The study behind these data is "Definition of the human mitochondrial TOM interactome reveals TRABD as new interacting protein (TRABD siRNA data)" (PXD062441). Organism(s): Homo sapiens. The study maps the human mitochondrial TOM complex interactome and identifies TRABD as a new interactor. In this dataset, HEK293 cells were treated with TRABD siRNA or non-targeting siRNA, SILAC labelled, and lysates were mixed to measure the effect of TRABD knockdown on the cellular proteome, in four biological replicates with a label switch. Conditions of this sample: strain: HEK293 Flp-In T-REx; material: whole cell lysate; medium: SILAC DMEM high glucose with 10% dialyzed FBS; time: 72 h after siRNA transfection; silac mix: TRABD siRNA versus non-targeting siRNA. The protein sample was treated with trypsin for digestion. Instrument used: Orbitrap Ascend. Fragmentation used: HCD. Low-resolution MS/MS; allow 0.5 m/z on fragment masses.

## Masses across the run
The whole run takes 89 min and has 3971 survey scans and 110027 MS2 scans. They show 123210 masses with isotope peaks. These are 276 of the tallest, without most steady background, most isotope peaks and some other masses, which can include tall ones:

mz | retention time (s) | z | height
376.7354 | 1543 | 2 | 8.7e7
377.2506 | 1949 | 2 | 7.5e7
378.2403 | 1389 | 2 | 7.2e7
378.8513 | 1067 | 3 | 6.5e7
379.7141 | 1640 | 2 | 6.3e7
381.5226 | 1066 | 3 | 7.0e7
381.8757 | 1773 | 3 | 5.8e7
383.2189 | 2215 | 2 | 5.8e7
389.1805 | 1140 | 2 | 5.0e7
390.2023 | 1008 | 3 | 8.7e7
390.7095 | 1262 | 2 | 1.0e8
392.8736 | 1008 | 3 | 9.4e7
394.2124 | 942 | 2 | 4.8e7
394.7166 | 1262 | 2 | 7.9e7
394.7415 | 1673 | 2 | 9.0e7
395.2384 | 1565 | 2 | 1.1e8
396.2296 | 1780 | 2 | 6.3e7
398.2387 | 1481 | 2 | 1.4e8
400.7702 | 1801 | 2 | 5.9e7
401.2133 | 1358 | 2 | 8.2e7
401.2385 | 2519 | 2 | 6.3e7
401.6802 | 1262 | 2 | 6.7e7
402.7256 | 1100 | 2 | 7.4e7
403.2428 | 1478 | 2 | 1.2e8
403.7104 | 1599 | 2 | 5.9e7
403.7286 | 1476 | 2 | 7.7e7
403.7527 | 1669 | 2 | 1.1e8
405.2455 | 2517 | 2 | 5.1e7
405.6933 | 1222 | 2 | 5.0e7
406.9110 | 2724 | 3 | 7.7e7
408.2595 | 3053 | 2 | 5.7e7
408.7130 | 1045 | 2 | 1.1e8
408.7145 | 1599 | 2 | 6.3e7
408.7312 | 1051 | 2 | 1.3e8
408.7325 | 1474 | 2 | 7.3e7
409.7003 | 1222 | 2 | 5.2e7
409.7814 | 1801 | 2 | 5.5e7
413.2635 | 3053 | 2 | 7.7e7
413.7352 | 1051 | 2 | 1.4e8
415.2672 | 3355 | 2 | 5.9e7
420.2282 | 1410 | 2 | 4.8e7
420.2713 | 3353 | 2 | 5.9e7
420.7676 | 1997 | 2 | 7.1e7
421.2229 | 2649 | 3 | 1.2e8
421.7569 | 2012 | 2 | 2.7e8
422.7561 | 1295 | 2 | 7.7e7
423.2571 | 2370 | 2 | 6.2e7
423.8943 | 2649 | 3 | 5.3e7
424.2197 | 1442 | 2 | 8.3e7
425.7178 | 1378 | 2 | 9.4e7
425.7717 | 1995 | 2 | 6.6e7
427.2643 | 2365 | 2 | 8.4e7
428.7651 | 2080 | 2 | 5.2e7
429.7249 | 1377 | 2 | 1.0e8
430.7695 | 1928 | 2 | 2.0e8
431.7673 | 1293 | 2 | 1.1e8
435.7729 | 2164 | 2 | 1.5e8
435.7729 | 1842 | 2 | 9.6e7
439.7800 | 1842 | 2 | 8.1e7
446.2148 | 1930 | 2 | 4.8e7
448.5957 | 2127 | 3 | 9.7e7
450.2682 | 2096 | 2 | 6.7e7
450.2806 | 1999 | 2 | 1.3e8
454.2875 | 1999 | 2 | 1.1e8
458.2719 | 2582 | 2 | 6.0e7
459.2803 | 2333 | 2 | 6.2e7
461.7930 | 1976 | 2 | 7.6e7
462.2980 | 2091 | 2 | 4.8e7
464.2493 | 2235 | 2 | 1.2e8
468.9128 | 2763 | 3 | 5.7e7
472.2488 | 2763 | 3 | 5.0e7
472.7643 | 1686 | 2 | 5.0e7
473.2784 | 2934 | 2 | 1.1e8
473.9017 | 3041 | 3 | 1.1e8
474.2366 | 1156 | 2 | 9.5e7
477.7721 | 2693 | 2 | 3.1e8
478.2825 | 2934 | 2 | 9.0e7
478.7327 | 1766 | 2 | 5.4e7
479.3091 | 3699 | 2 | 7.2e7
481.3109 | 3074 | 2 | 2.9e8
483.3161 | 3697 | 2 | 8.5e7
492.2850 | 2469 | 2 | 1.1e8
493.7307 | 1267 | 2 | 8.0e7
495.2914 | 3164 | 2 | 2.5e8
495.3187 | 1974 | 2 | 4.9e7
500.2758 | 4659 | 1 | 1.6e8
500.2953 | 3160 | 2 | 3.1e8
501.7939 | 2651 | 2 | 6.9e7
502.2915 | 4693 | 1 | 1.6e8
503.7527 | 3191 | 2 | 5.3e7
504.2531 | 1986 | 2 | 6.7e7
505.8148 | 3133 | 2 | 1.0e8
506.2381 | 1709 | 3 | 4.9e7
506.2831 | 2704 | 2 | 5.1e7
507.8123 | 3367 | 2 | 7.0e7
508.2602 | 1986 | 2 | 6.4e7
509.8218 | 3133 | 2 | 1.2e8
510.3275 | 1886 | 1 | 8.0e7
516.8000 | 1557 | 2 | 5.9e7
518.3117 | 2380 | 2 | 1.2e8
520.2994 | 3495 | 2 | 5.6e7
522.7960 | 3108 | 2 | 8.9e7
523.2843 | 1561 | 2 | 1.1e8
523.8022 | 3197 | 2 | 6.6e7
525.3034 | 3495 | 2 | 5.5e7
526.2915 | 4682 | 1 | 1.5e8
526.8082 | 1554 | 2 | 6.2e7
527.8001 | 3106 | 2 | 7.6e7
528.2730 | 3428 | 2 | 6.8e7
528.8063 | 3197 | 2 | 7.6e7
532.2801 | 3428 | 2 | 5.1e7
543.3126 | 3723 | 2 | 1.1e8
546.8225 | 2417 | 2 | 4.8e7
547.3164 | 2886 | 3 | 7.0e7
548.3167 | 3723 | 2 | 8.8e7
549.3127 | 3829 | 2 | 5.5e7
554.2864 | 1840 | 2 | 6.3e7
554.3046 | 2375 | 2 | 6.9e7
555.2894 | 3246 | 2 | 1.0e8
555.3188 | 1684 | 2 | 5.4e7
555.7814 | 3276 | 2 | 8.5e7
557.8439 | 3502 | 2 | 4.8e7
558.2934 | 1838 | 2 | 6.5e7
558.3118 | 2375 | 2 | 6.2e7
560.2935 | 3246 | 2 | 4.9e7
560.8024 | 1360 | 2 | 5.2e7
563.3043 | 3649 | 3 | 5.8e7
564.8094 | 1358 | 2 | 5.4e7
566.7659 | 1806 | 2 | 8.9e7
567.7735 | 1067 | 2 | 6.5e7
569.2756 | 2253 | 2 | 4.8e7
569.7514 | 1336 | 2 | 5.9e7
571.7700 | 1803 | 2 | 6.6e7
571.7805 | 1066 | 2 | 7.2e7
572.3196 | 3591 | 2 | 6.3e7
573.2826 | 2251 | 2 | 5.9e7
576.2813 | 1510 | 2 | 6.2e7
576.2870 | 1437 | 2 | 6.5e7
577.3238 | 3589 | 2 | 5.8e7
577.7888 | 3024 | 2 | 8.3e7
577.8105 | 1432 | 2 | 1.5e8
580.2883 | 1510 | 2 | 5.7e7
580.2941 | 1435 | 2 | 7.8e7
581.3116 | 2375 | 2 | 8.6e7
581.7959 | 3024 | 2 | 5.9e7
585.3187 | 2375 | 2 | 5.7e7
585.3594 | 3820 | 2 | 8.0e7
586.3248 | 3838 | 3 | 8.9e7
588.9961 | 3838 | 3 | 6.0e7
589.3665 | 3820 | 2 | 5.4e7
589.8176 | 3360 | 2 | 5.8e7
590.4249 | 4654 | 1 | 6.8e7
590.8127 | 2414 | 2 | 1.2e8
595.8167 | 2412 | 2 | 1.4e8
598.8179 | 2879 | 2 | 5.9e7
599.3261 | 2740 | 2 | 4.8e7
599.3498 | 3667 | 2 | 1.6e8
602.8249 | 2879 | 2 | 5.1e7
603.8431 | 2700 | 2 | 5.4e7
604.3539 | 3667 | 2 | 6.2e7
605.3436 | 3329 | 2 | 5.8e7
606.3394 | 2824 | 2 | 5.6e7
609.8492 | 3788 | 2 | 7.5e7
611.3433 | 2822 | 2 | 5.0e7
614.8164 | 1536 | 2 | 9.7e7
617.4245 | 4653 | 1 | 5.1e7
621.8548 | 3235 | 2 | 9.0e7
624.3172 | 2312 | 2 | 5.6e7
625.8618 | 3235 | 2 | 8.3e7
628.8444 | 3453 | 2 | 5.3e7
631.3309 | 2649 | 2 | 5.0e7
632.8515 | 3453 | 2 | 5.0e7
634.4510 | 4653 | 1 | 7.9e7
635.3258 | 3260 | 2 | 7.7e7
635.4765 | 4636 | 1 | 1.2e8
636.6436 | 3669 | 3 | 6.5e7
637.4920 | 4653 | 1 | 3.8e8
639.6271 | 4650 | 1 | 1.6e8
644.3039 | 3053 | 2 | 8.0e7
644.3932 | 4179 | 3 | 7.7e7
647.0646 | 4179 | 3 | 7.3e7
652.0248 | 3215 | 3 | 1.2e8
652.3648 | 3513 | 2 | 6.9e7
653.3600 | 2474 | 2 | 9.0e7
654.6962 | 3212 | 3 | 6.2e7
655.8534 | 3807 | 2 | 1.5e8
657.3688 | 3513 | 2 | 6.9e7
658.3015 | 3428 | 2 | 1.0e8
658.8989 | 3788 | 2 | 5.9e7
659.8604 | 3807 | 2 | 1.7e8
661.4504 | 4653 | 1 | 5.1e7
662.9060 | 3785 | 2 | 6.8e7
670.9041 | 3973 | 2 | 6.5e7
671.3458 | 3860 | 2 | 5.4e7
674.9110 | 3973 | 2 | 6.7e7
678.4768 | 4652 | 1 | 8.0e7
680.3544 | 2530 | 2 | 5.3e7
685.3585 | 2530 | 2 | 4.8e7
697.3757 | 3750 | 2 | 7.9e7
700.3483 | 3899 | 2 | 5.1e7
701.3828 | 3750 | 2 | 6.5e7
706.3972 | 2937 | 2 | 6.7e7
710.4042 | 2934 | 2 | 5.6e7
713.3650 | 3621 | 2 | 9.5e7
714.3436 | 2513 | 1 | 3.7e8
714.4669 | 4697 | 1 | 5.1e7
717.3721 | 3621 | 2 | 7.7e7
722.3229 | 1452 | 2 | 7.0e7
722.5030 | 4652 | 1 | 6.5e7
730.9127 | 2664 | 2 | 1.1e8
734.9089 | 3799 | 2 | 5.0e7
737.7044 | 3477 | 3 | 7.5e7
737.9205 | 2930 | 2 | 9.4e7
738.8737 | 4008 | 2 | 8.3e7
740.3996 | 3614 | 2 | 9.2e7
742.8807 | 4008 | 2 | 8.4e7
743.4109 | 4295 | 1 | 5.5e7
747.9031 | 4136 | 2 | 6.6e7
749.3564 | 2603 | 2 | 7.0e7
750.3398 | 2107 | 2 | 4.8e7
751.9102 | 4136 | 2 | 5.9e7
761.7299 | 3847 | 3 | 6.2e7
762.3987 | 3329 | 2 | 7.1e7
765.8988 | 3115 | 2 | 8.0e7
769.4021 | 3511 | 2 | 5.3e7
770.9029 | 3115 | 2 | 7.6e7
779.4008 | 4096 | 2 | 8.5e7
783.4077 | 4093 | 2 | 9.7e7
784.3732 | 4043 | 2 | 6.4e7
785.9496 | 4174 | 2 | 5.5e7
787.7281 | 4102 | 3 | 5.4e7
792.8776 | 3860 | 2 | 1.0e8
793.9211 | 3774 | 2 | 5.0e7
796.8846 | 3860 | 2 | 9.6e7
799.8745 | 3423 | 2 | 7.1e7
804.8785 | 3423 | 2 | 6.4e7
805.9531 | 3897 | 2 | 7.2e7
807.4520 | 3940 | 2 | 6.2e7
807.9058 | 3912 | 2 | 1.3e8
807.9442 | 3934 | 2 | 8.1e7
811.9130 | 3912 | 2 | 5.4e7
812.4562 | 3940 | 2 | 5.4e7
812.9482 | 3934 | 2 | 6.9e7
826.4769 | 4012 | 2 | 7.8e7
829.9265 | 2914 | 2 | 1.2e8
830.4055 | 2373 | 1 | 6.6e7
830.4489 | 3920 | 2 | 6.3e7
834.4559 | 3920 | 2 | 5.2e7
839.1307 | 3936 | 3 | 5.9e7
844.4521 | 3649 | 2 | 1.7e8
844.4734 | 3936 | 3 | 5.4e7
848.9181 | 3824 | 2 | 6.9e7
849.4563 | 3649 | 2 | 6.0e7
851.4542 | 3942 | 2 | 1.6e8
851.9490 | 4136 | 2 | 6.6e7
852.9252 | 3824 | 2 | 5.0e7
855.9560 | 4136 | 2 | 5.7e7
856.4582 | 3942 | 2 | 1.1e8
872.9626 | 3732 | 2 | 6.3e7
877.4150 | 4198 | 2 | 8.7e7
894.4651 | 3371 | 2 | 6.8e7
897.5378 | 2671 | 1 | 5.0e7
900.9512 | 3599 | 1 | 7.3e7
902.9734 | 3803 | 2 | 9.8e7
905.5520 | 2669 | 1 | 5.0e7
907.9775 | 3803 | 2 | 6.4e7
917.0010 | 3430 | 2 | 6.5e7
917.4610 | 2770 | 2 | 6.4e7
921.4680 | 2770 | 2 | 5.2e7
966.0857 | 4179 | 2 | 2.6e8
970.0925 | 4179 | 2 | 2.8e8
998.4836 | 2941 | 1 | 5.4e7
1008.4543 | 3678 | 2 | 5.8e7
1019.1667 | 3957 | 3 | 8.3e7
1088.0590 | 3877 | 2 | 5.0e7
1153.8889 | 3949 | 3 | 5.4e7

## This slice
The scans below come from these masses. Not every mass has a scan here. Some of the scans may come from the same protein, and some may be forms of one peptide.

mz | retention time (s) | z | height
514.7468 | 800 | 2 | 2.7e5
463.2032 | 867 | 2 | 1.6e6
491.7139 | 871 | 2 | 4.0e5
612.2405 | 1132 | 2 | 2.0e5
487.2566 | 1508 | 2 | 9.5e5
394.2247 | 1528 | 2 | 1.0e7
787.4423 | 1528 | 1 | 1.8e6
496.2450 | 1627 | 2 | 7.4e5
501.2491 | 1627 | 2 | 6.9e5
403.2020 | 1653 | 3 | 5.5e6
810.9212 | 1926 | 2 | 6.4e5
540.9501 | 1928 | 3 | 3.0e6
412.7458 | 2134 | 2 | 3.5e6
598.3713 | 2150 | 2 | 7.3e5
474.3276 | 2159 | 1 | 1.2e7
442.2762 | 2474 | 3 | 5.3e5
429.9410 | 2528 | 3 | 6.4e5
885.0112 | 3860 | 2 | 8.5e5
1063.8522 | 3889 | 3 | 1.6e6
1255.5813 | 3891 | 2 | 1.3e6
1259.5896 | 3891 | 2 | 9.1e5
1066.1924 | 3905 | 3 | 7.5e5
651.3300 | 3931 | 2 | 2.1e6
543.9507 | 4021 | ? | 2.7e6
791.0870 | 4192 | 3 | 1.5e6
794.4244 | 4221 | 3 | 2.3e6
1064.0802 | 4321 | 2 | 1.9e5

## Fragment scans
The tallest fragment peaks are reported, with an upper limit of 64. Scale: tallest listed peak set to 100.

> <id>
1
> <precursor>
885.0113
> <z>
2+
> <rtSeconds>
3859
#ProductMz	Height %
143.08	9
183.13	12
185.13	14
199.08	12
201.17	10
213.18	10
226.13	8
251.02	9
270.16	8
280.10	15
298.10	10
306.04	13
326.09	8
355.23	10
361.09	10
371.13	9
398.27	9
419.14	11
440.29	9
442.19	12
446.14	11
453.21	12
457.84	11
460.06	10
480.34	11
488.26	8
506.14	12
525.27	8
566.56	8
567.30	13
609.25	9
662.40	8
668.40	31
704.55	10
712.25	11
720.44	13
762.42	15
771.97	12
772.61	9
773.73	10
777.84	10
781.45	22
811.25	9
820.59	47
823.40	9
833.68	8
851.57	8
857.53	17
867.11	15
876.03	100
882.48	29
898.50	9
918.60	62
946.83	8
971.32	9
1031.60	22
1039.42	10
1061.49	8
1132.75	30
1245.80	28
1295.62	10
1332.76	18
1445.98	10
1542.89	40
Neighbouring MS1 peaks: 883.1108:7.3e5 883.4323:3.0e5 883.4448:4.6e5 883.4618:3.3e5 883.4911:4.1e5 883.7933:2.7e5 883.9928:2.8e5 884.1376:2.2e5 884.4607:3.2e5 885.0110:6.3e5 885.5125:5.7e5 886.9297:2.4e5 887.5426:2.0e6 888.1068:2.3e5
Plausible peptides: {"EPPLSLTIHLTSPVVR[+10.0083]": "99%"}
Ions assigned: 185.13 = y1, 199.08 = a2, 306.04 = b3-H2O, 419.14 = b4-H2O, 460.06 = y8++, 480.34 = y4, 567.30 = y5, 668.40 = y6, 720.44 = b7-H2O, 771.97 = y14++, 781.45 = y7, 820.59 = y15++, 851.57 = b8, 876.03 = precursor-H2O++, 918.60 = y8, 1031.60 = y9, 1132.75 = y10, 1245.80 = y11, 1332.76 = y12, 1445.98 = y13, 1542.89 = y14

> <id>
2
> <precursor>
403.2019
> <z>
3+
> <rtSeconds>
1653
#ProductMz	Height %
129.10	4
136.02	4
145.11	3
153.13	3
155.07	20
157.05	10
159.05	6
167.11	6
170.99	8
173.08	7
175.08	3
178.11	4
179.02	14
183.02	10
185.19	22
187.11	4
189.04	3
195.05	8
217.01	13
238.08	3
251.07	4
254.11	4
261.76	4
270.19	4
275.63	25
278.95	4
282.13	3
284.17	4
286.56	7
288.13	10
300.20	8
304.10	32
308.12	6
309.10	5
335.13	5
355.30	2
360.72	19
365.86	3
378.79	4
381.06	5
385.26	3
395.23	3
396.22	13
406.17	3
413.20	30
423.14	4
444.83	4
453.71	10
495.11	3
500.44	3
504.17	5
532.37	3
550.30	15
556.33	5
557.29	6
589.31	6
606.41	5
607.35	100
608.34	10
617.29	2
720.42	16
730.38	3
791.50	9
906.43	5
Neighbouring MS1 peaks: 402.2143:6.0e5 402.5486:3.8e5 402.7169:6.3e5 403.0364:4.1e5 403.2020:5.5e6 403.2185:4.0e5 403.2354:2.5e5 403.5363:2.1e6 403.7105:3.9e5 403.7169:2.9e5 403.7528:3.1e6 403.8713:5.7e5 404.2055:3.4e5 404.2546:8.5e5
Plausible peptides: {"EATDAIGHLDR[+10.0083]": "99%"}
Ions assigned: 167.11 = y1-H2O, 173.08 = a2, 183.02 = b2-H2O, 185.19 = y1, 275.63 = y4++, 282.13 = y2-H2O, 284.17 = b3-H2O, 300.20 = y2, 304.10 = y5++, 360.72 = y6++, 395.23 = y3-H2O, 396.22 = y7++ or y3-NH3, 413.20 = y3, 453.71 = y8++, 532.37 = y4-H2O, 550.30 = y4, 589.31 = y5-H2O, 607.35 = y5, 608.34 = y5 13C, 720.42 = y6, 791.50 = y7, 906.43 = y8

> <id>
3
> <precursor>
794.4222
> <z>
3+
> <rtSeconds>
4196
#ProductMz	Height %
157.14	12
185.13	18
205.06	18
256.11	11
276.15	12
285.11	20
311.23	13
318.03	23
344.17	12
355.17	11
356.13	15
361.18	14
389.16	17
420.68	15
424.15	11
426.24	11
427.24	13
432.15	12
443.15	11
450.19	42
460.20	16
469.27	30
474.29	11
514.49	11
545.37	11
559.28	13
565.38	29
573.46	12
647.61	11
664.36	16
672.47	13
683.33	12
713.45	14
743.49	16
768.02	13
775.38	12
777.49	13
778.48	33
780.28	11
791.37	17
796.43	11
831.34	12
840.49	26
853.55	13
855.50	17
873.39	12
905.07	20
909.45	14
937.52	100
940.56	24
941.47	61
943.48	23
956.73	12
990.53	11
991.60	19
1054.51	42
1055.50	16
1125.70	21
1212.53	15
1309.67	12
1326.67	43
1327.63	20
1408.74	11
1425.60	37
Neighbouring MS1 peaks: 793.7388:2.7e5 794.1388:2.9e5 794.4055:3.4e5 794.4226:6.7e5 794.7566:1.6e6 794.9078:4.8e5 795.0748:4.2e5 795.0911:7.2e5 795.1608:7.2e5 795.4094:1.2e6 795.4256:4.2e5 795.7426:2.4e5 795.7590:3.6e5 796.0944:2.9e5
Plausible peptides: {"FGLALAVAGGVVNSALYNVDAGHR[+10.0083]": "99%"}
Ions assigned: 185.13 = y1, 205.06 = b2, 318.03 = b3, 361.18 = y3-H2O or a4, 389.16 = b4, 432.15 = y4-H2O, 443.15 = y12+++, 450.19 = y4, 474.29 = a5, 545.37 = a6, 565.38 = y5, 573.46 = b6, 664.36 = y6 or b15++, 672.47 = b7, 713.45 = y13++, 743.49 = b8, 778.48 = y7, 791.37 = y15++, 855.50 = y17++, 905.07 = y18++, 909.45 = b19++, 940.56 = y19++, 941.47 = y8, 1054.51 = y9, 1125.70 = y10, 1212.53 = y11, 1309.67 = b15-H2O or y12-NH3, 1326.67 = y12, 1425.60 = y13

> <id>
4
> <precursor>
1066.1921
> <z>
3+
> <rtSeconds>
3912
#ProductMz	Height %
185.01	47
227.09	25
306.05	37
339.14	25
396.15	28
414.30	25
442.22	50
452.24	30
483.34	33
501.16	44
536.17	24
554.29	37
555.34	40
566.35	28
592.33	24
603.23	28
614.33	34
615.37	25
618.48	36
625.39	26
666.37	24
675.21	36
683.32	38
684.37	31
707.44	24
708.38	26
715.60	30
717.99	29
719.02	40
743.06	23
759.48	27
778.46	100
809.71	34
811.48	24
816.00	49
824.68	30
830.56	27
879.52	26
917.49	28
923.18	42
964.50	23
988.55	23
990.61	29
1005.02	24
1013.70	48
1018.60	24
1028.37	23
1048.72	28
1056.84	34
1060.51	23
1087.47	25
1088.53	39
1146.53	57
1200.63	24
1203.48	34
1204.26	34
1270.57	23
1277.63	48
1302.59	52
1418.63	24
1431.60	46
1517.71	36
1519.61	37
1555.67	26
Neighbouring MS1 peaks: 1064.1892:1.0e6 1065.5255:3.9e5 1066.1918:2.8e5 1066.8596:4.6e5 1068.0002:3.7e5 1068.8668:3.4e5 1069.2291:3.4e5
Plausible peptides: {"LVSQTGPVHAPIFTMSVEVDGNSFEASGPSK[+8.0142]": "99%"}
Ions assigned: 185.01 = a2, 339.14 = y3, 396.15 = y4, 483.34 = y5, 554.29 = y6, 666.37 = b7-NH3 or y7-NH3, 683.32 = y7 or b7, 809.71 = y16++, 830.56 = y8, 917.49 = y9, 988.55 = b19-H2O++, 990.61 = b10 or y19-NH3++, 1060.51 = precursor-H2O+++, 1087.47 = b11, 1088.53 = y11, 1200.63 = b12, 1203.48 = y12, 1302.59 = y13, 1431.60 = y14

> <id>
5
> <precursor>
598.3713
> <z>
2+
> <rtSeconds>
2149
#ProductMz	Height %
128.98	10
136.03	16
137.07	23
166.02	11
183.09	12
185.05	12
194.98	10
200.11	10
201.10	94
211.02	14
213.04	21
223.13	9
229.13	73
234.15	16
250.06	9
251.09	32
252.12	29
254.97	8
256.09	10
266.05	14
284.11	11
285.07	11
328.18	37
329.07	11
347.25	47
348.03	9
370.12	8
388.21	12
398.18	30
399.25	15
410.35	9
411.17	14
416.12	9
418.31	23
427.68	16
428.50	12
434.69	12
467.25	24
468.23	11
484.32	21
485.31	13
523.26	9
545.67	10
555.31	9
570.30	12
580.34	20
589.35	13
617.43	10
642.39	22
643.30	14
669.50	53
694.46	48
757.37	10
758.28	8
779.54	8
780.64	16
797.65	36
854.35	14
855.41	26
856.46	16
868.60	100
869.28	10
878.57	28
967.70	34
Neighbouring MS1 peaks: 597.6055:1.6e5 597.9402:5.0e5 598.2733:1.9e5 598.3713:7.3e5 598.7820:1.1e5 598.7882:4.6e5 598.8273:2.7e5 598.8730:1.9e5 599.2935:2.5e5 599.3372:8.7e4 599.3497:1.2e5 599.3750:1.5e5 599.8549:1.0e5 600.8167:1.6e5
Plausible peptides: {"DLVAQAPLK[+8.0142]PK[+8.0142]": "98%"}
Ions assigned: 201.10 = a2, 229.13 = b2, 328.18 = b3, 388.21 = y3, 484.32 = y9++ or y4-NH3, 580.34 = b6-H2O, 589.35 = precursor-H2O++, 669.50 = y6, 797.65 = y7, 868.60 = y8, 967.70 = y9

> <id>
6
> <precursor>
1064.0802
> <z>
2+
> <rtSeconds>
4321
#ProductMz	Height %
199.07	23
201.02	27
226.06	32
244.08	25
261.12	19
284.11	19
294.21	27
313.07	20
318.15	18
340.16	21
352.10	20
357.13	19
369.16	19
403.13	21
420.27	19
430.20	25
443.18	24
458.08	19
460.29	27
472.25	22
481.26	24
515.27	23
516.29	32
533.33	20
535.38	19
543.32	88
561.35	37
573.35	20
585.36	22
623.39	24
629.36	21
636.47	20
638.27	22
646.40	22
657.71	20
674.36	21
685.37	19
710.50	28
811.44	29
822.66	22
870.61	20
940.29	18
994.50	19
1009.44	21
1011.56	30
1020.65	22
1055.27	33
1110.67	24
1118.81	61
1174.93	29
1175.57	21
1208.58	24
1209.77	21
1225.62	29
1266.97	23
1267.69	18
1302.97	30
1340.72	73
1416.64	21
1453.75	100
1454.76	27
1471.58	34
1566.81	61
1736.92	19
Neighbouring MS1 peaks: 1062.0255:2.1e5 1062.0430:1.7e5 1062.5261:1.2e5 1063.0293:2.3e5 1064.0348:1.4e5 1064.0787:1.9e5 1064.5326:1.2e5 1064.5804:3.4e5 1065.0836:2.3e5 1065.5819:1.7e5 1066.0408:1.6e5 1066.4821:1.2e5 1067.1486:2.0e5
Plausible peptides: {"AATFGLILDDVSLTHLTFGK[+8.0142]": "99%"}
Ions assigned: 226.06 = b3-H2O, 244.08 = b3, 420.27 = a5, 430.20 = b5-H2O, 443.18 = y4-NH3, 460.29 = y4, 533.33 = a6, 543.32 = b6-H2O, 561.35 = b6, 573.35 = y5, 646.40 = a7, 674.36 = b7, 710.50 = y6, 811.44 = y7, 994.50 = y9-NH3, 1011.56 = y9, 1055.27 = precursor-H2O++, 1110.67 = y10, 1175.57 = a12, 1208.58 = y11-NH3, 1209.77 = y11-NH3 13C, 1225.62 = y11, 1340.72 = y12, 1453.75 = y13, 1454.76 = y13 13C, 1566.81 = y14, 1736.92 = y16

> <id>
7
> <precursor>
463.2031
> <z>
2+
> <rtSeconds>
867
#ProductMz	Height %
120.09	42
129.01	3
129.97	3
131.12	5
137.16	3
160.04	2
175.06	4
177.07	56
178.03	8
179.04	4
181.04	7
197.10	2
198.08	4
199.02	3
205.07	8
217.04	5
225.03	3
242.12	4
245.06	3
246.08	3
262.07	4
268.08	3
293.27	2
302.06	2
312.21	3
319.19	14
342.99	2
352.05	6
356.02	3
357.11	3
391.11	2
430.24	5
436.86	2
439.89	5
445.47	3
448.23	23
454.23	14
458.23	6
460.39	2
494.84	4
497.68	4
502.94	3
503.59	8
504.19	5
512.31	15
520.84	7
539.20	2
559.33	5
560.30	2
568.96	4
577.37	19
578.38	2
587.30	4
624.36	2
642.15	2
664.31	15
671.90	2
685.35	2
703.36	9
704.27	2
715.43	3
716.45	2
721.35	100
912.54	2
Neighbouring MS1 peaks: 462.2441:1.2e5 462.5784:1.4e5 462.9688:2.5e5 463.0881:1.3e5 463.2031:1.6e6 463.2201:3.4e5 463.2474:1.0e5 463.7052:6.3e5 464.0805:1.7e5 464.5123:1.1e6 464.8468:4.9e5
Plausible peptides: {"GFGSEEGSR": "99%"}
Ions assigned: 120.09 = Imm-F, 175.06 = y1, 177.07 = a2, 205.07 = b2, 319.19 = y3, 430.24 = y4-H2O, 448.23 = y4, 454.23 = precursor-H2O++, 559.33 = y5-H2O, 577.37 = y5, 578.38 = y5 13C, 664.31 = y6 or b7, 703.36 = y7-H2O, 721.35 = y7

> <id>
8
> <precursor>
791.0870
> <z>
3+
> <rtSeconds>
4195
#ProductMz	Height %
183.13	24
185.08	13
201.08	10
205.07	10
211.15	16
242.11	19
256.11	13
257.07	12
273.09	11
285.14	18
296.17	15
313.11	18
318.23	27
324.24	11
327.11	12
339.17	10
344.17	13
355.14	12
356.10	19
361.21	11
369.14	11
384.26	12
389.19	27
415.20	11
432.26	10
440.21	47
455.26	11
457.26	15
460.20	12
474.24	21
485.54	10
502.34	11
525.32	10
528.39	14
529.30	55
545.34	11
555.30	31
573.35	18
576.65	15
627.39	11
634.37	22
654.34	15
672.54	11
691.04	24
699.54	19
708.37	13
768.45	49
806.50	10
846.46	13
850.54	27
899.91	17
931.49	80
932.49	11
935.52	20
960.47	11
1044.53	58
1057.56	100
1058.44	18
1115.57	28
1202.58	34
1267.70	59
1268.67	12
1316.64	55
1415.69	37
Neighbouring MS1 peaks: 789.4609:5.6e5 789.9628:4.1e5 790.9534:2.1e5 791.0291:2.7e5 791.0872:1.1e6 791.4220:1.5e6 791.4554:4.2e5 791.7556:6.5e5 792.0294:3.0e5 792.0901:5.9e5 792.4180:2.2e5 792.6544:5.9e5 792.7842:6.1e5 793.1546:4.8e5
Relative to scan 3, this peptide measures about 10.01 Da lighter. The peaks in common include that scan's b2, b3, b4, b6 and b7. Moved by the same mass: that scan's y4 to 440.21, y5 to 555.30, y7 to 768.45, y8 to 931.49, y9 to 1044.53.
Plausible peptides: {"FGLALAVAGGVVNSALYNVDAGHR": "99%"}
Ions assigned: 185.08 = y3++, 205.07 = b2, 318.23 = b3, 361.21 = a4, 369.14 = y3, 389.19 = b4, 440.21 = y4, 502.34 = b5, 528.39 = b12++, 545.34 = a6, 555.30 = y5, 573.35 = b6, 654.34 = y6, 672.54 = b7, 699.54 = y13-H2O++, 708.37 = y13++, 768.45 = y7, 850.54 = y17++ or b18-H2O++, 899.91 = y18++ or b19-H2O++, 931.49 = y8, 932.49 = y8 13C, 935.52 = y19++, 1044.53 = y9, 1115.57 = y10, 1202.58 = y11, 1316.64 = y12, 1415.69 = y13

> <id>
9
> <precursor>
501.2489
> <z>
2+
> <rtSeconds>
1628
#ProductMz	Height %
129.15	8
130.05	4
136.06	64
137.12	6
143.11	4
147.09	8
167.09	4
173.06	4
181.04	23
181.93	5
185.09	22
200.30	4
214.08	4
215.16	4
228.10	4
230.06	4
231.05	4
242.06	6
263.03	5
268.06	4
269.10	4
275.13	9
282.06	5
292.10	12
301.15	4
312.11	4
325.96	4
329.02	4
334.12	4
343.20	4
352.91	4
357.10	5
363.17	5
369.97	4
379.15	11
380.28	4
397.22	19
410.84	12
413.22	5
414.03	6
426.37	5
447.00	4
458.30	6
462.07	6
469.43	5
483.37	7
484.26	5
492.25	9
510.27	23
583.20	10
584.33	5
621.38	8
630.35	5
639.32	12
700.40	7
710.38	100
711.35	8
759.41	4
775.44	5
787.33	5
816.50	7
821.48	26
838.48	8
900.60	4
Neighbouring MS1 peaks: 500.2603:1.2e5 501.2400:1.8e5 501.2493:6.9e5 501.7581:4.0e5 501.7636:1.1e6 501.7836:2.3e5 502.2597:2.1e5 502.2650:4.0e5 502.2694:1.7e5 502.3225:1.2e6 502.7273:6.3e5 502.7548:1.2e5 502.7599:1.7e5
Plausible peptides: {"YQAEIPDR[+10.0083]": "99%"}
Ions assigned: 167.09 = y1-H2O, 185.09 = y1, 275.13 = b2-NH3, 292.10 = b2, 363.17 = b3, 379.15 = y3-H2O, 380.28 = y3-H2O 13C, 397.22 = y3, 410.84 = y7-H2O++, 510.27 = y4, 621.38 = y5-H2O, 639.32 = y5, 710.38 = y6, 711.35 = y6 13C, 821.48 = y7-NH3, 838.48 = y7

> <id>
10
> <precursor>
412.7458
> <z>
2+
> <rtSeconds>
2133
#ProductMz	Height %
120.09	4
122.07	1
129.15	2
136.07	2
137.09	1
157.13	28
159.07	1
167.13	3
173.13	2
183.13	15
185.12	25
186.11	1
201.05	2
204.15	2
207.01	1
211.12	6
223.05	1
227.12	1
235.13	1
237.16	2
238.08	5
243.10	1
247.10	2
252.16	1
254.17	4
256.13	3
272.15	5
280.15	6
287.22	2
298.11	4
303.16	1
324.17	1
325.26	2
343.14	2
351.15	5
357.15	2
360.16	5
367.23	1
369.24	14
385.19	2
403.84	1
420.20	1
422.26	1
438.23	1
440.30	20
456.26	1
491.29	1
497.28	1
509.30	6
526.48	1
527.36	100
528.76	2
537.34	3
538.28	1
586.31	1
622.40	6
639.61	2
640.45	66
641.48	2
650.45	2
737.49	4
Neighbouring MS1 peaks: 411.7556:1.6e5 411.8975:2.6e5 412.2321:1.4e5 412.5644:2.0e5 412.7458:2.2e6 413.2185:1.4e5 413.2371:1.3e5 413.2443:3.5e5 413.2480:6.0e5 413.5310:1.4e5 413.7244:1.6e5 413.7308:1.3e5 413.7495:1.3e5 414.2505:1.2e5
Plausible peptides: {"ISPSAALR[+10.0083]": "99%"}
Ions assigned: 167.13 = y1-H2O, 183.13 = b2-H2O, 185.12 = y1, 351.15 = y3-H2O, 369.24 = y3, 385.19 = b4, 440.30 = y4, 527.36 = y5, 622.40 = b7-H2O, 640.45 = b7, 641.48 = b7 13C

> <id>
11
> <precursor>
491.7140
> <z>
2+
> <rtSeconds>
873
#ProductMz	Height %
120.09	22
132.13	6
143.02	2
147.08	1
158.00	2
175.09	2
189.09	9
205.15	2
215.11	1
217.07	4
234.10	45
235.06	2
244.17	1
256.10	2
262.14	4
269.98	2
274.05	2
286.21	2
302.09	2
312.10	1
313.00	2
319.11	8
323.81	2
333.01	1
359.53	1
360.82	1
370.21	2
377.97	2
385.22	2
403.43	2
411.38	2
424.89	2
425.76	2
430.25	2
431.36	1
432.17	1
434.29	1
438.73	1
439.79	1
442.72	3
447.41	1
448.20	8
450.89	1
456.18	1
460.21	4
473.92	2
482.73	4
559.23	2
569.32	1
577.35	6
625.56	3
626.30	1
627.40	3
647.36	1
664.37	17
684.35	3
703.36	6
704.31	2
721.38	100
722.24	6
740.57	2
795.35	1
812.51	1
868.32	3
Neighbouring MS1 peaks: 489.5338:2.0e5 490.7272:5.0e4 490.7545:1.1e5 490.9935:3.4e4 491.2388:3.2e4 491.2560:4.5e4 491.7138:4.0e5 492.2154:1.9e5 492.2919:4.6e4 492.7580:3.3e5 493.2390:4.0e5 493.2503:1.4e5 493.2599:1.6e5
Compared with scan 7, this peptide measures about 57.02 Da heavier. Recurring here: scan 7's y4, y5 and y7.
Plausible peptides: {"[+57.0215]-GFGSEEGSR": "85%"}
Ions assigned: 120.09 = Imm-F, 234.10 = a2, 430.25 = y4-H2O, 448.20 = y4, 482.73 = precursor-H2O++, 577.35 = y5, 664.37 = y6 or b6, 721.38 = y7, 722.24 = y7 13C, 868.32 = y8

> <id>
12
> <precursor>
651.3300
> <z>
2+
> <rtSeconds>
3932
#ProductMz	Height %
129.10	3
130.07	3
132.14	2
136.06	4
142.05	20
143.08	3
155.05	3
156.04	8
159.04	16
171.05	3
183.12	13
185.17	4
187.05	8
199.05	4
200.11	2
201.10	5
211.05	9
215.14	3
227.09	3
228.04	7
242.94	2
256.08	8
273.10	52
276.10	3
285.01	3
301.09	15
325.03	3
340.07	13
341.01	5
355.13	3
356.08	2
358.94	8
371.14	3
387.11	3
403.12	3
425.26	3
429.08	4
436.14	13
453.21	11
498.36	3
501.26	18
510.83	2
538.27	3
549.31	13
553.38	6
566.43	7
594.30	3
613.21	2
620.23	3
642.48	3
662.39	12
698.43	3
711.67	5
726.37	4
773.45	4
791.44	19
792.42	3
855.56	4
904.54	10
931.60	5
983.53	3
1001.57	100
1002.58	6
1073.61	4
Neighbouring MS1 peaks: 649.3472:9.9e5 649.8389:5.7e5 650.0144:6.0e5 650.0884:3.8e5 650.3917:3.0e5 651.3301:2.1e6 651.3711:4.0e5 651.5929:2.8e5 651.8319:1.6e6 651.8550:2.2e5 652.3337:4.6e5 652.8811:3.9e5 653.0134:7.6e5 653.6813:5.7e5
Plausible peptides: {"[+57.0215]-GWPLELLC[+57.0215]EK": "65%", "[+57.0215]-GWPLELIC[+57.0215]EK": "25%"}
I/L variants: identical fragment masses.
Ions assigned under the best match: 129.10 = y1-H2O, 159.04 = Imm-W, 273.10 = a2, 276.10 = y2, 301.09 = b2, 436.14 = y3, 453.21 = y7++, 501.26 = y8++, 549.31 = y4, 594.30 = y9++, 642.48 = precursor-H2O++, 662.39 = y5, 773.45 = y6-H2O, 791.44 = y6, 792.42 = y6 13C, 904.54 = y7, 983.53 = y8-H2O, 1001.57 = y8, 1002.58 = y8 13C

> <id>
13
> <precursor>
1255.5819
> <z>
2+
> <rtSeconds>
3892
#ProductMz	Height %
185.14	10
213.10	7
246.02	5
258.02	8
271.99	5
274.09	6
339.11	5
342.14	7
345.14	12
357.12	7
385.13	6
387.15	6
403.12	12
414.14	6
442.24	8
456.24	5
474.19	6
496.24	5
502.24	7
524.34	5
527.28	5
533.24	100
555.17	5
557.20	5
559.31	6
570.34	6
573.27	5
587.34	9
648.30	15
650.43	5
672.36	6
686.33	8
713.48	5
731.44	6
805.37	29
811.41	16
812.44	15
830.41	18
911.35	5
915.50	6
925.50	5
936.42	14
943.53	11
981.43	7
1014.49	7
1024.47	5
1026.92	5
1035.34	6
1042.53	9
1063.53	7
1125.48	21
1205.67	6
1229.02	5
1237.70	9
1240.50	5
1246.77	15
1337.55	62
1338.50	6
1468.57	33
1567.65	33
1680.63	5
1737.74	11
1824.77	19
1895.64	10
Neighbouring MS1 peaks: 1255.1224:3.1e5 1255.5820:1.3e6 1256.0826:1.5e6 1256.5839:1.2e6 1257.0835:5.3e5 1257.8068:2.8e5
Plausible peptides: {"VLEC[+57.0215]LASGIVMPDGSGIYDPC[+57.0215]EK": "99%"}
Ions assigned: 185.14 = a2, 213.10 = b2, 342.14 = b3, 474.19 = a4, 502.24 = b4, 533.24 = y4, 587.34 = a5, 648.30 = y5, 686.33 = b6, 811.41 = y6, 830.41 = b8, 915.50 = a9, 925.50 = b9-H2O, 943.53 = b9, 981.43 = y8, 1014.49 = a10, 1024.47 = b10-H2O, 1042.53 = b10, 1125.48 = y10, 1240.50 = y11, 1246.77 = precursor-H2O++, 1337.55 = y12, 1338.50 = y12 13C, 1468.57 = y13, 1567.65 = y14, 1680.63 = y15, 1737.74 = y16, 1824.77 = y17, 1895.64 = y18

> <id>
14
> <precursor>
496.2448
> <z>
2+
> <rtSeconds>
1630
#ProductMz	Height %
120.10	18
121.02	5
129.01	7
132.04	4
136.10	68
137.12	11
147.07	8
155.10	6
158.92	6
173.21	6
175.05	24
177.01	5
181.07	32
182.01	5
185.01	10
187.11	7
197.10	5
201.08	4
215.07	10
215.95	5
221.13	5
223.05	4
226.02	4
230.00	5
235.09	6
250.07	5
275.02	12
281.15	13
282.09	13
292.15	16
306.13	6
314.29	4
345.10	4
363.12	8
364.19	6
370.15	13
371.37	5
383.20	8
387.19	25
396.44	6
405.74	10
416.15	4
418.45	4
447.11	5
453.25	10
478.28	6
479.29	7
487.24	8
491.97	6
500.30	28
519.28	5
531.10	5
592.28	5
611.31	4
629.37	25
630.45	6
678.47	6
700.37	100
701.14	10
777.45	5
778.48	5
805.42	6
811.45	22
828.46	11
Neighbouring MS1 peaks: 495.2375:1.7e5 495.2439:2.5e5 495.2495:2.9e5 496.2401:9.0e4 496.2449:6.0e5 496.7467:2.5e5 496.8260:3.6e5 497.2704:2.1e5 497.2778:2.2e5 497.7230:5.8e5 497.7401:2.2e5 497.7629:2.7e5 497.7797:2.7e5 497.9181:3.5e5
Compared with scan 9, this peptide measures about 10.01 Da lighter. Recurring here: that scan's b2 and b3. Moved by the same mass: that scan's y1 to 175.05, y3 to 387.19, y4 to 500.30, y5 to 629.37, y6 to 700.37.
Plausible peptides: {"YQAEIPDR": "99%"}
Ions assigned: 175.05 = y1, 275.02 = b2-NH3, 292.15 = b2, 345.10 = b3-H2O, 363.12 = b3, 370.15 = y3-NH3, 387.19 = y3, 405.74 = y7-H2O++, 500.30 = y4, 611.31 = y5-H2O, 629.37 = y5, 630.45 = y5 13C, 700.37 = y6, 811.45 = y7-NH3, 828.46 = y7

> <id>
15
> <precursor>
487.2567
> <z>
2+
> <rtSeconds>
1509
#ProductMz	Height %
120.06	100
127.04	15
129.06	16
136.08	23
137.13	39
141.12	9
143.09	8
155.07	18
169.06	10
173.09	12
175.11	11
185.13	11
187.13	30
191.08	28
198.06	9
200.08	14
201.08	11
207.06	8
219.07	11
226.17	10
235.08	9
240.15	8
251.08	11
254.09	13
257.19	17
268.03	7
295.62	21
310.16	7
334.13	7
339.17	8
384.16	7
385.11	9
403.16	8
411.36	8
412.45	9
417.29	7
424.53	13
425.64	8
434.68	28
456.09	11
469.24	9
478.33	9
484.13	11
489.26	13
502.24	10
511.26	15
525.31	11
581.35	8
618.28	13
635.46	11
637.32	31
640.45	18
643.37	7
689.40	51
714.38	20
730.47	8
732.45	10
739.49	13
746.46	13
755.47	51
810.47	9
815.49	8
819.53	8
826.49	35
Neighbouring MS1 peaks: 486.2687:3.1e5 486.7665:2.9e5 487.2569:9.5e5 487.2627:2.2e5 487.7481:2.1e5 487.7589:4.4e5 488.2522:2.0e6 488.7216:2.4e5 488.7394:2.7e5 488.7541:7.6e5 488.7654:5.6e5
Plausible peptides: {"FADEGTVVK[+8.0142]": "99%"}
Ions assigned: 137.13 = y1-H2O, 155.07 = y1, 191.08 = a2, 219.07 = b2, 254.09 = y2, 334.13 = b3, 478.33 = precursor-H2O++, 502.24 = b5-H2O, 511.26 = y5, 640.45 = y6, 755.47 = y7, 819.53 = b8, 826.49 = y8

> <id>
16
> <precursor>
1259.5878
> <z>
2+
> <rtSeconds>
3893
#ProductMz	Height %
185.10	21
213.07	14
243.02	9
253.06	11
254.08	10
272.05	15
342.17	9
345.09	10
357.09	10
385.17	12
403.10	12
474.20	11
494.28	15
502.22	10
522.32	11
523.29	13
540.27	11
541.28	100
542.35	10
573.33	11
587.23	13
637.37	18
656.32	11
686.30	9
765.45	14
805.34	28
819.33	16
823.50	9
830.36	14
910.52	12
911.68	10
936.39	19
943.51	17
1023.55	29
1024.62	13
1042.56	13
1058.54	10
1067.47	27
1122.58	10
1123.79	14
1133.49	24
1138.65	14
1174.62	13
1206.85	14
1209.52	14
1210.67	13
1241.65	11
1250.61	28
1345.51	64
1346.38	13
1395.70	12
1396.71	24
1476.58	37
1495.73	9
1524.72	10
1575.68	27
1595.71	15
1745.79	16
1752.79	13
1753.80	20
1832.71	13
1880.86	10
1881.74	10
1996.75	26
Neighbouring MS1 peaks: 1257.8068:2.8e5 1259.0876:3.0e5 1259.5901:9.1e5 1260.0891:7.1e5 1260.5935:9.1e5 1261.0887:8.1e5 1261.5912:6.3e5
Against scan 13, this peptide measures about 8.01 Da heavier. Shared peaks include scan 13's b2, b3, b4, b6, b8, b9 and b10. Moved by the same mass: scan 13's y4 to 541.28, y5 to 656.32, y6 to 819.33, y10 to 1133.49, y12 to 1345.51.
Plausible peptides: {"VLEC[+57.0215]LASGIVMPDGSGIYDPC[+57.0215]EK[+8.0142]": "99%"}
Ions assigned: 185.10 = a2, 213.07 = b2, 342.17 = b3, 474.20 = a4, 502.22 = b4, 523.29 = y4-H2O, 541.28 = y4, 542.35 = y4 13C, 587.23 = a5, 656.32 = y5, 686.30 = b6, 819.33 = y6, 830.36 = b8, 943.51 = b9, 1042.56 = b10, 1058.54 = y9-H2O, 1133.49 = y10, 1250.61 = precursor-H2O++, 1345.51 = y12, 1346.38 = y12 13C, 1476.58 = y13, 1575.68 = y14, 1745.79 = y16, 1832.71 = y17

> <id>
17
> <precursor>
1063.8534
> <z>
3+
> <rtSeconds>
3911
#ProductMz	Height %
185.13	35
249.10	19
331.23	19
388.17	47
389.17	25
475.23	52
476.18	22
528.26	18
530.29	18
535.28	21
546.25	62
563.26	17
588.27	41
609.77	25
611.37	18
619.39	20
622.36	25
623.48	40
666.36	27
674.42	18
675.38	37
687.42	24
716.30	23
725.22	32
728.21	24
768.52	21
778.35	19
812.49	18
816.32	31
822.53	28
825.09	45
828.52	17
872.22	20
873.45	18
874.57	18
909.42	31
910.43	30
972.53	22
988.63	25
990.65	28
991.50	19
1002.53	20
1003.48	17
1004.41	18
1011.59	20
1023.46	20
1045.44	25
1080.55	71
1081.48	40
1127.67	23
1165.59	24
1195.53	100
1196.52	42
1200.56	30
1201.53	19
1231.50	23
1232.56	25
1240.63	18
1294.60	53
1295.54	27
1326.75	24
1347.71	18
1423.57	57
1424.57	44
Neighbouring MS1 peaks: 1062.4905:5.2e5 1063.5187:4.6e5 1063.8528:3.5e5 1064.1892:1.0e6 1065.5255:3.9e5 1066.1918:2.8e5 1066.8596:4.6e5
Plausible peptides: {"LVSQTGPVHAPIFTMSVEVDGNSFEASGPSK with an M+1 precursor": "85%"}
Ions assigned: 185.13 = a2, 331.23 = y3, 388.17 = y4, 475.23 = y5, 476.18 = y5 13C, 528.26 = y6-H2O, 546.25 = y6, 666.36 = b7-NH3, 674.42 = b13++, 675.38 = y7, 725.22 = b14++, 822.53 = y8, 825.09 = b16-H2O++, 909.42 = y9, 972.53 = b10-H2O, 988.63 = b19-H2O++, 990.65 = b10, 991.50 = b10 13C, 1023.46 = y10, 1080.55 = y11, 1081.48 = y11 13C, 1195.53 = y12, 1196.52 = y12 13C, 1200.56 = b12, 1201.53 = b12 13C, 1294.60 = y13, 1295.54 = y13 13C, 1347.71 = b13, 1423.57 = y14, 1424.57 = y14 13C

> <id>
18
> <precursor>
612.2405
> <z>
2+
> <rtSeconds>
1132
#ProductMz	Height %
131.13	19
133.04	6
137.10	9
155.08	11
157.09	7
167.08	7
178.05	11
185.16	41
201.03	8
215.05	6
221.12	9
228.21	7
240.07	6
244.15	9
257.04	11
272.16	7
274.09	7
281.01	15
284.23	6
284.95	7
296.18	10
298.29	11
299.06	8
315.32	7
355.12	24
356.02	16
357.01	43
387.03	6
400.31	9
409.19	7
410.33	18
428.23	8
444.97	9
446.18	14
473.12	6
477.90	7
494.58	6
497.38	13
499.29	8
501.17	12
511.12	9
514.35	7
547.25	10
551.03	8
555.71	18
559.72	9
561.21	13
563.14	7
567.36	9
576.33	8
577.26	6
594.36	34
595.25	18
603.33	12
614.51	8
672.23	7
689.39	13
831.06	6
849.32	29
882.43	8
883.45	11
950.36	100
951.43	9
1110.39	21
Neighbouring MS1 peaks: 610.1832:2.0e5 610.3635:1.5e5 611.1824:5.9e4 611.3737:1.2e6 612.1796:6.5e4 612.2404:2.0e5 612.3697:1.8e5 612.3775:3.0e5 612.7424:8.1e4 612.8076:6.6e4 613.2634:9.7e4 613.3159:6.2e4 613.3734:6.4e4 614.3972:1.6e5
Plausible peptides: {"LC[+57.0215]TC[+57.0215]QDC[+57.0215]MK[+8.0142]": "99%"}
Ions assigned: 137.10 = y1-H2O, 155.08 = y1, 272.16 = y4-H2O++, 274.09 = b2, 357.01 = b3-H2O, 428.23 = y3-H2O, 446.18 = y3, 555.71 = y8++, 561.21 = y4, 603.33 = precursor-H2O++, 672.23 = y5-NH3, 689.39 = y5, 849.32 = y6, 950.36 = y7, 951.43 = y7 13C, 1110.39 = y8

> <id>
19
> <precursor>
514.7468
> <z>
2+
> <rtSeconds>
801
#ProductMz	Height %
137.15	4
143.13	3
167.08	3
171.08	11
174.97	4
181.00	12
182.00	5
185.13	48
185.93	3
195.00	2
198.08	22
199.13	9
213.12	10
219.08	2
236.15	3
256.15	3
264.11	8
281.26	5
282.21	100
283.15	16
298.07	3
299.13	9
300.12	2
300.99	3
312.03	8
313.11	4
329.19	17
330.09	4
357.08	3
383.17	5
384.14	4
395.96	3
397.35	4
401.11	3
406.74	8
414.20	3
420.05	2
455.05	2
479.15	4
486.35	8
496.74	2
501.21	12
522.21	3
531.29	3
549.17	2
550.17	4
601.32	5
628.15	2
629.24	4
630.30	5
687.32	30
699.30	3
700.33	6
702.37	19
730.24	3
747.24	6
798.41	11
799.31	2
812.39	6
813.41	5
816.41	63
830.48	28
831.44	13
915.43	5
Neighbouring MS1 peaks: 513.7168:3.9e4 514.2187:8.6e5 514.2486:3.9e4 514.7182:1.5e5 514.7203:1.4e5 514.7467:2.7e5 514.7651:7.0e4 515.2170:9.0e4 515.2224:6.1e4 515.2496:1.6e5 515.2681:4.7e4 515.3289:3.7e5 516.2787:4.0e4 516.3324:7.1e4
Plausible peptides: {"LVEGESDNR[+10.0083]": "99%"}
Ions assigned: 167.08 = y1-H2O, 185.13 = y1 or a2, 213.12 = b2, 282.21 = y2-NH3, 299.13 = y2, 414.20 = y3, 501.21 = y4, 630.30 = y5, 687.32 = y6, 702.37 = a7, 730.24 = b7, 798.41 = y7-H2O, 816.41 = y7, 915.43 = y8

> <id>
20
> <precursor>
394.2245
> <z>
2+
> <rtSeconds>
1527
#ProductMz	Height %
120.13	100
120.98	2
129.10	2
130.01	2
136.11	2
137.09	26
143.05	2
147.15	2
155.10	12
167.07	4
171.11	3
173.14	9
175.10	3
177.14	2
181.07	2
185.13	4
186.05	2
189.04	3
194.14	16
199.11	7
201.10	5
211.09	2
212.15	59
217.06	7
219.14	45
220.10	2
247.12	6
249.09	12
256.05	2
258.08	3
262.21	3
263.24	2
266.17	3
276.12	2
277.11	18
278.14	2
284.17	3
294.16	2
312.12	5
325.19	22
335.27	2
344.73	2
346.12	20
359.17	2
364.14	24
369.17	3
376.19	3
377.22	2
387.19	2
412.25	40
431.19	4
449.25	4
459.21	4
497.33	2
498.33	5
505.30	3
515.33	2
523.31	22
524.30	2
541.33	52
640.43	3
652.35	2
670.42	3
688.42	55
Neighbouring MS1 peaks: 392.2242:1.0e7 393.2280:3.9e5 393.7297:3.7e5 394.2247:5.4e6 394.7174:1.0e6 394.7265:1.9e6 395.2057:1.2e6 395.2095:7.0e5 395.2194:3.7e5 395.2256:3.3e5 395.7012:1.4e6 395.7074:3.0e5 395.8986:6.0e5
Plausible peptides: {"VFESIGK[+8.0142]": "99%"}
Ions assigned: 120.13 = Imm-F, 137.09 = y1-H2O, 155.10 = y1, 194.14 = y2-H2O, 212.15 = y2, 219.14 = a2, 247.12 = b2, 325.19 = y3, 376.19 = b3, 412.25 = y4, 523.31 = y5-H2O, 541.33 = y5, 670.42 = y6-H2O, 688.42 = y6

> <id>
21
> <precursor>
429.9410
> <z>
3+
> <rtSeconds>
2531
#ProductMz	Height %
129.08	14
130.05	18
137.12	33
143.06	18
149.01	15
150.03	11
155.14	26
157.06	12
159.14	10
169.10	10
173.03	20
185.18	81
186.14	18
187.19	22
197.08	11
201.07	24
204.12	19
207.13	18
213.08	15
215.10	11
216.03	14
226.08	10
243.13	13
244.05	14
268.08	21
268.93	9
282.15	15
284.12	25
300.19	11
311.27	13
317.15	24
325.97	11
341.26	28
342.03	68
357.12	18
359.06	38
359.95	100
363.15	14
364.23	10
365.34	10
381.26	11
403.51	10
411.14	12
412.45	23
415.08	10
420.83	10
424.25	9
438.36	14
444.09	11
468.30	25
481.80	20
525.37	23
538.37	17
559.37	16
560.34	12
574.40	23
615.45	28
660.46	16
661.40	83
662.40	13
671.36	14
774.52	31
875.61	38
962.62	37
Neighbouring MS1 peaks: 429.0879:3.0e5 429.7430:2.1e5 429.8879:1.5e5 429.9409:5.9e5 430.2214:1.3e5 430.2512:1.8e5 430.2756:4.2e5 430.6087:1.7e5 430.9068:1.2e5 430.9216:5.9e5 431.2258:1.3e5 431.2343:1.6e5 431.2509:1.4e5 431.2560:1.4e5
Plausible peptides: {"LVLSTLSGR[+10.0083]PVK[+8.0142]": "99%"}
Ions assigned: 137.12 = y1-H2O, 155.14 = y1, 185.18 = a2, 424.25 = precursor-H2O+++, 438.36 = y8++, 481.80 = y9++, 538.37 = y10++, 574.40 = y5, 661.40 = y6, 662.40 = y6 13C, 774.52 = y7, 875.61 = y8, 962.62 = y9

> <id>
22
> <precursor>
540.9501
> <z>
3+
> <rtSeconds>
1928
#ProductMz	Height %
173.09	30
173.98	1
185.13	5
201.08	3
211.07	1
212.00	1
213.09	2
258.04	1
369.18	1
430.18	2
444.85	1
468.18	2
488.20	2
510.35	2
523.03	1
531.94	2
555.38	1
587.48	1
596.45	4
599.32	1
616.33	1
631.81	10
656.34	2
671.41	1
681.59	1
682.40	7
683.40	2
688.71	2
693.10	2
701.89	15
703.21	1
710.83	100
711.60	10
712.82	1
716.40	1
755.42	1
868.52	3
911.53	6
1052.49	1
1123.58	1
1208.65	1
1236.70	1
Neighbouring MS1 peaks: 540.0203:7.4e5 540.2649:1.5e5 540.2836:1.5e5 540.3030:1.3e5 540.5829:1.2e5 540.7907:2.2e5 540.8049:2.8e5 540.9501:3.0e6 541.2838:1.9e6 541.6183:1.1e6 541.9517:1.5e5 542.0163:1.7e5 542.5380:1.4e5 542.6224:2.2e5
Plausible peptides: {"SIGTANR[+10.0083]PMGAGEALR[+10.0083]": "99%"}
Ions assigned: 173.09 = a2, 185.13 = y1, 201.08 = b2, 596.45 = y11++, 631.81 = y12++, 701.89 = y14-H2O++, 710.83 = y14++, 911.53 = y9

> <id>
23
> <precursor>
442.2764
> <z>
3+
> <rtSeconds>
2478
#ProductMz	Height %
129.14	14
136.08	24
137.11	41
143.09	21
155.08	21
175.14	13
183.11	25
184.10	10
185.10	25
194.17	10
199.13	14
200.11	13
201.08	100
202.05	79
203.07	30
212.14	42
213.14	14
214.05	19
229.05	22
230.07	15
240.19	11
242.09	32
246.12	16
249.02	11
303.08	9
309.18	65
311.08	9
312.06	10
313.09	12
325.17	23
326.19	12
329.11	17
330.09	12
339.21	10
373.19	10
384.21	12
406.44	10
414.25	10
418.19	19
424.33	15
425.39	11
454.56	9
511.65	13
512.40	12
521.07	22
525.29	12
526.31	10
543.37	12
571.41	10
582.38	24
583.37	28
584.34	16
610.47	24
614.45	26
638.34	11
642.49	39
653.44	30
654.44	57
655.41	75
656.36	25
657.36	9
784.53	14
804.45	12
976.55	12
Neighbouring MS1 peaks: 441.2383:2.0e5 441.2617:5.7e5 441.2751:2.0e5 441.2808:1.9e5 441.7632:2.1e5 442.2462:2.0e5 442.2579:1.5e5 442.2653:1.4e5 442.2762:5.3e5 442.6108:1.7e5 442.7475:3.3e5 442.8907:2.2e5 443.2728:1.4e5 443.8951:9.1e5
Plausible peptides: {"VLK[+8.0142]PIQLTDPGK[+8.0142]": "90%"}
Ions assigned: 137.11 = y1-H2O, 155.08 = y1, 175.14 = b3++, 185.10 = a2, 194.17 = y2-H2O, 212.14 = y2, 309.18 = y3, 424.33 = y4, 525.29 = y5, 638.34 = y6, 976.55 = y9

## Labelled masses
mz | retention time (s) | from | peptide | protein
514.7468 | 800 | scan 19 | LVEGESDNR[+10.0083] | MTA2
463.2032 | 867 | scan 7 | GFGSEEGSR | RBM8A
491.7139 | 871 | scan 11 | [+57.0215]-GFGSEEGSR | RBM8A
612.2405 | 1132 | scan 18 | LC[+57.0215]TC[+57.0215]QDC[+57.0215]MK[+8.0142] | UBR7
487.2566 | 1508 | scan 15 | FADEGTVVK[+8.0142] | UBR7
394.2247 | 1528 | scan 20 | VFESIGK[+8.0142] | PHB1
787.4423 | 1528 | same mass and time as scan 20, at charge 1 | VFESIGK[+8.0142] | PHB1
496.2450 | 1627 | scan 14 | YQAEIPDR | MTA2
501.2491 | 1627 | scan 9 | YQAEIPDR[+10.0083] | MTA2
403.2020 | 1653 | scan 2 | EATDAIGHLDR[+10.0083] | ILF3
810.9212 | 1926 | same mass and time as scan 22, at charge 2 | SIGTANR[+10.0083]PMGAGEALR[+10.0083] | ILF3
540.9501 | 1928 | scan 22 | SIGTANR[+10.0083]PMGAGEALR[+10.0083] | ILF3
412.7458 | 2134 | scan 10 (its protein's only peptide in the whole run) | ISPSAALR[+10.0083] | HIPK4 (rests on one peptide)
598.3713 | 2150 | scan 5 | DLVAQAPLK[+8.0142]PK[+8.0142] | MTA2
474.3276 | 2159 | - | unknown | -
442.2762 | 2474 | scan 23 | VLK[+8.0142]PIQLTDPGK[+8.0142] | RCL1
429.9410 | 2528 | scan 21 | LVLSTLSGR[+10.0083]PVK[+8.0142] | RCL1
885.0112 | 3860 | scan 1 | EPPLSLTIHLTSPVVR[+10.0083] | ILF3
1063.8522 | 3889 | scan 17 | LVSQTGPVHAPIFTMSVEVDGNSFEASGPSK with an M+1 precursor | ILF3
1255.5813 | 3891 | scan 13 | VLEC[+57.0215]LASGIVMPDGSGIYDPC[+57.0215]EK | ILF3
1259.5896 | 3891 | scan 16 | VLEC[+57.0215]LASGIVMPDGSGIYDPC[+57.0215]EK[+8.0142] | ILF3
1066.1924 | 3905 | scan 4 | LVSQTGPVHAPIFTMSVEVDGNSFEASGPSK[+8.0142] | ILF3
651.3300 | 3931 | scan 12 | [+57.0215]-GWPLELLC[+57.0215]EK (I or L uncertain) | ILF3 (or a close relative)
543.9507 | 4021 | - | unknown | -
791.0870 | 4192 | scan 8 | FGLALAVAGGVVNSALYNVDAGHR | PHB1
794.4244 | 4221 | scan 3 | FGLALAVAGGVVNSALYNVDAGHR[+10.0083] | PHB1
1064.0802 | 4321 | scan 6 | AATFGLILDDVSLTHLTFGK[+8.0142] | PHB1

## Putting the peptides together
- Scans 1, 2, 4, 12, 13, 16, 17 and 22: 6 peptides of Interleukin enhancer-binding factor 3 (ILF3, Q12906). These scans cover residues 162-177, 248-273, 275-308 and 420-450 of its 894 residues. 1 of the peptides could also come from a close relative.
- Scans 3, 6, 8 and 20: 3 peptides of Prohibitin 1 (PHB1, P35232). These scans cover residues 5-35 and 158-177 of its 272 residues.
- Scans 5, 9, 14 and 19: 3 peptides of Metastasis-associated protein MTA2 (MTA2, O94776). These scans cover residues 153-169 and 523-533 of its 668 residues.
- Scans 15 and 18: 2 peptides of Putative E3 ubiquitin-protein ligase UBR7 (UBR7, Q8N806). These scans cover residues 313-321 and 390-398 of its 425 residues.
- Scans 21 and 23: 2 peptides of RNA 3'-terminal phosphate cyclase-like protein (RCL1, Q9Y2P8). These scans cover residues 20-31 and 176-187 of its 373 residues.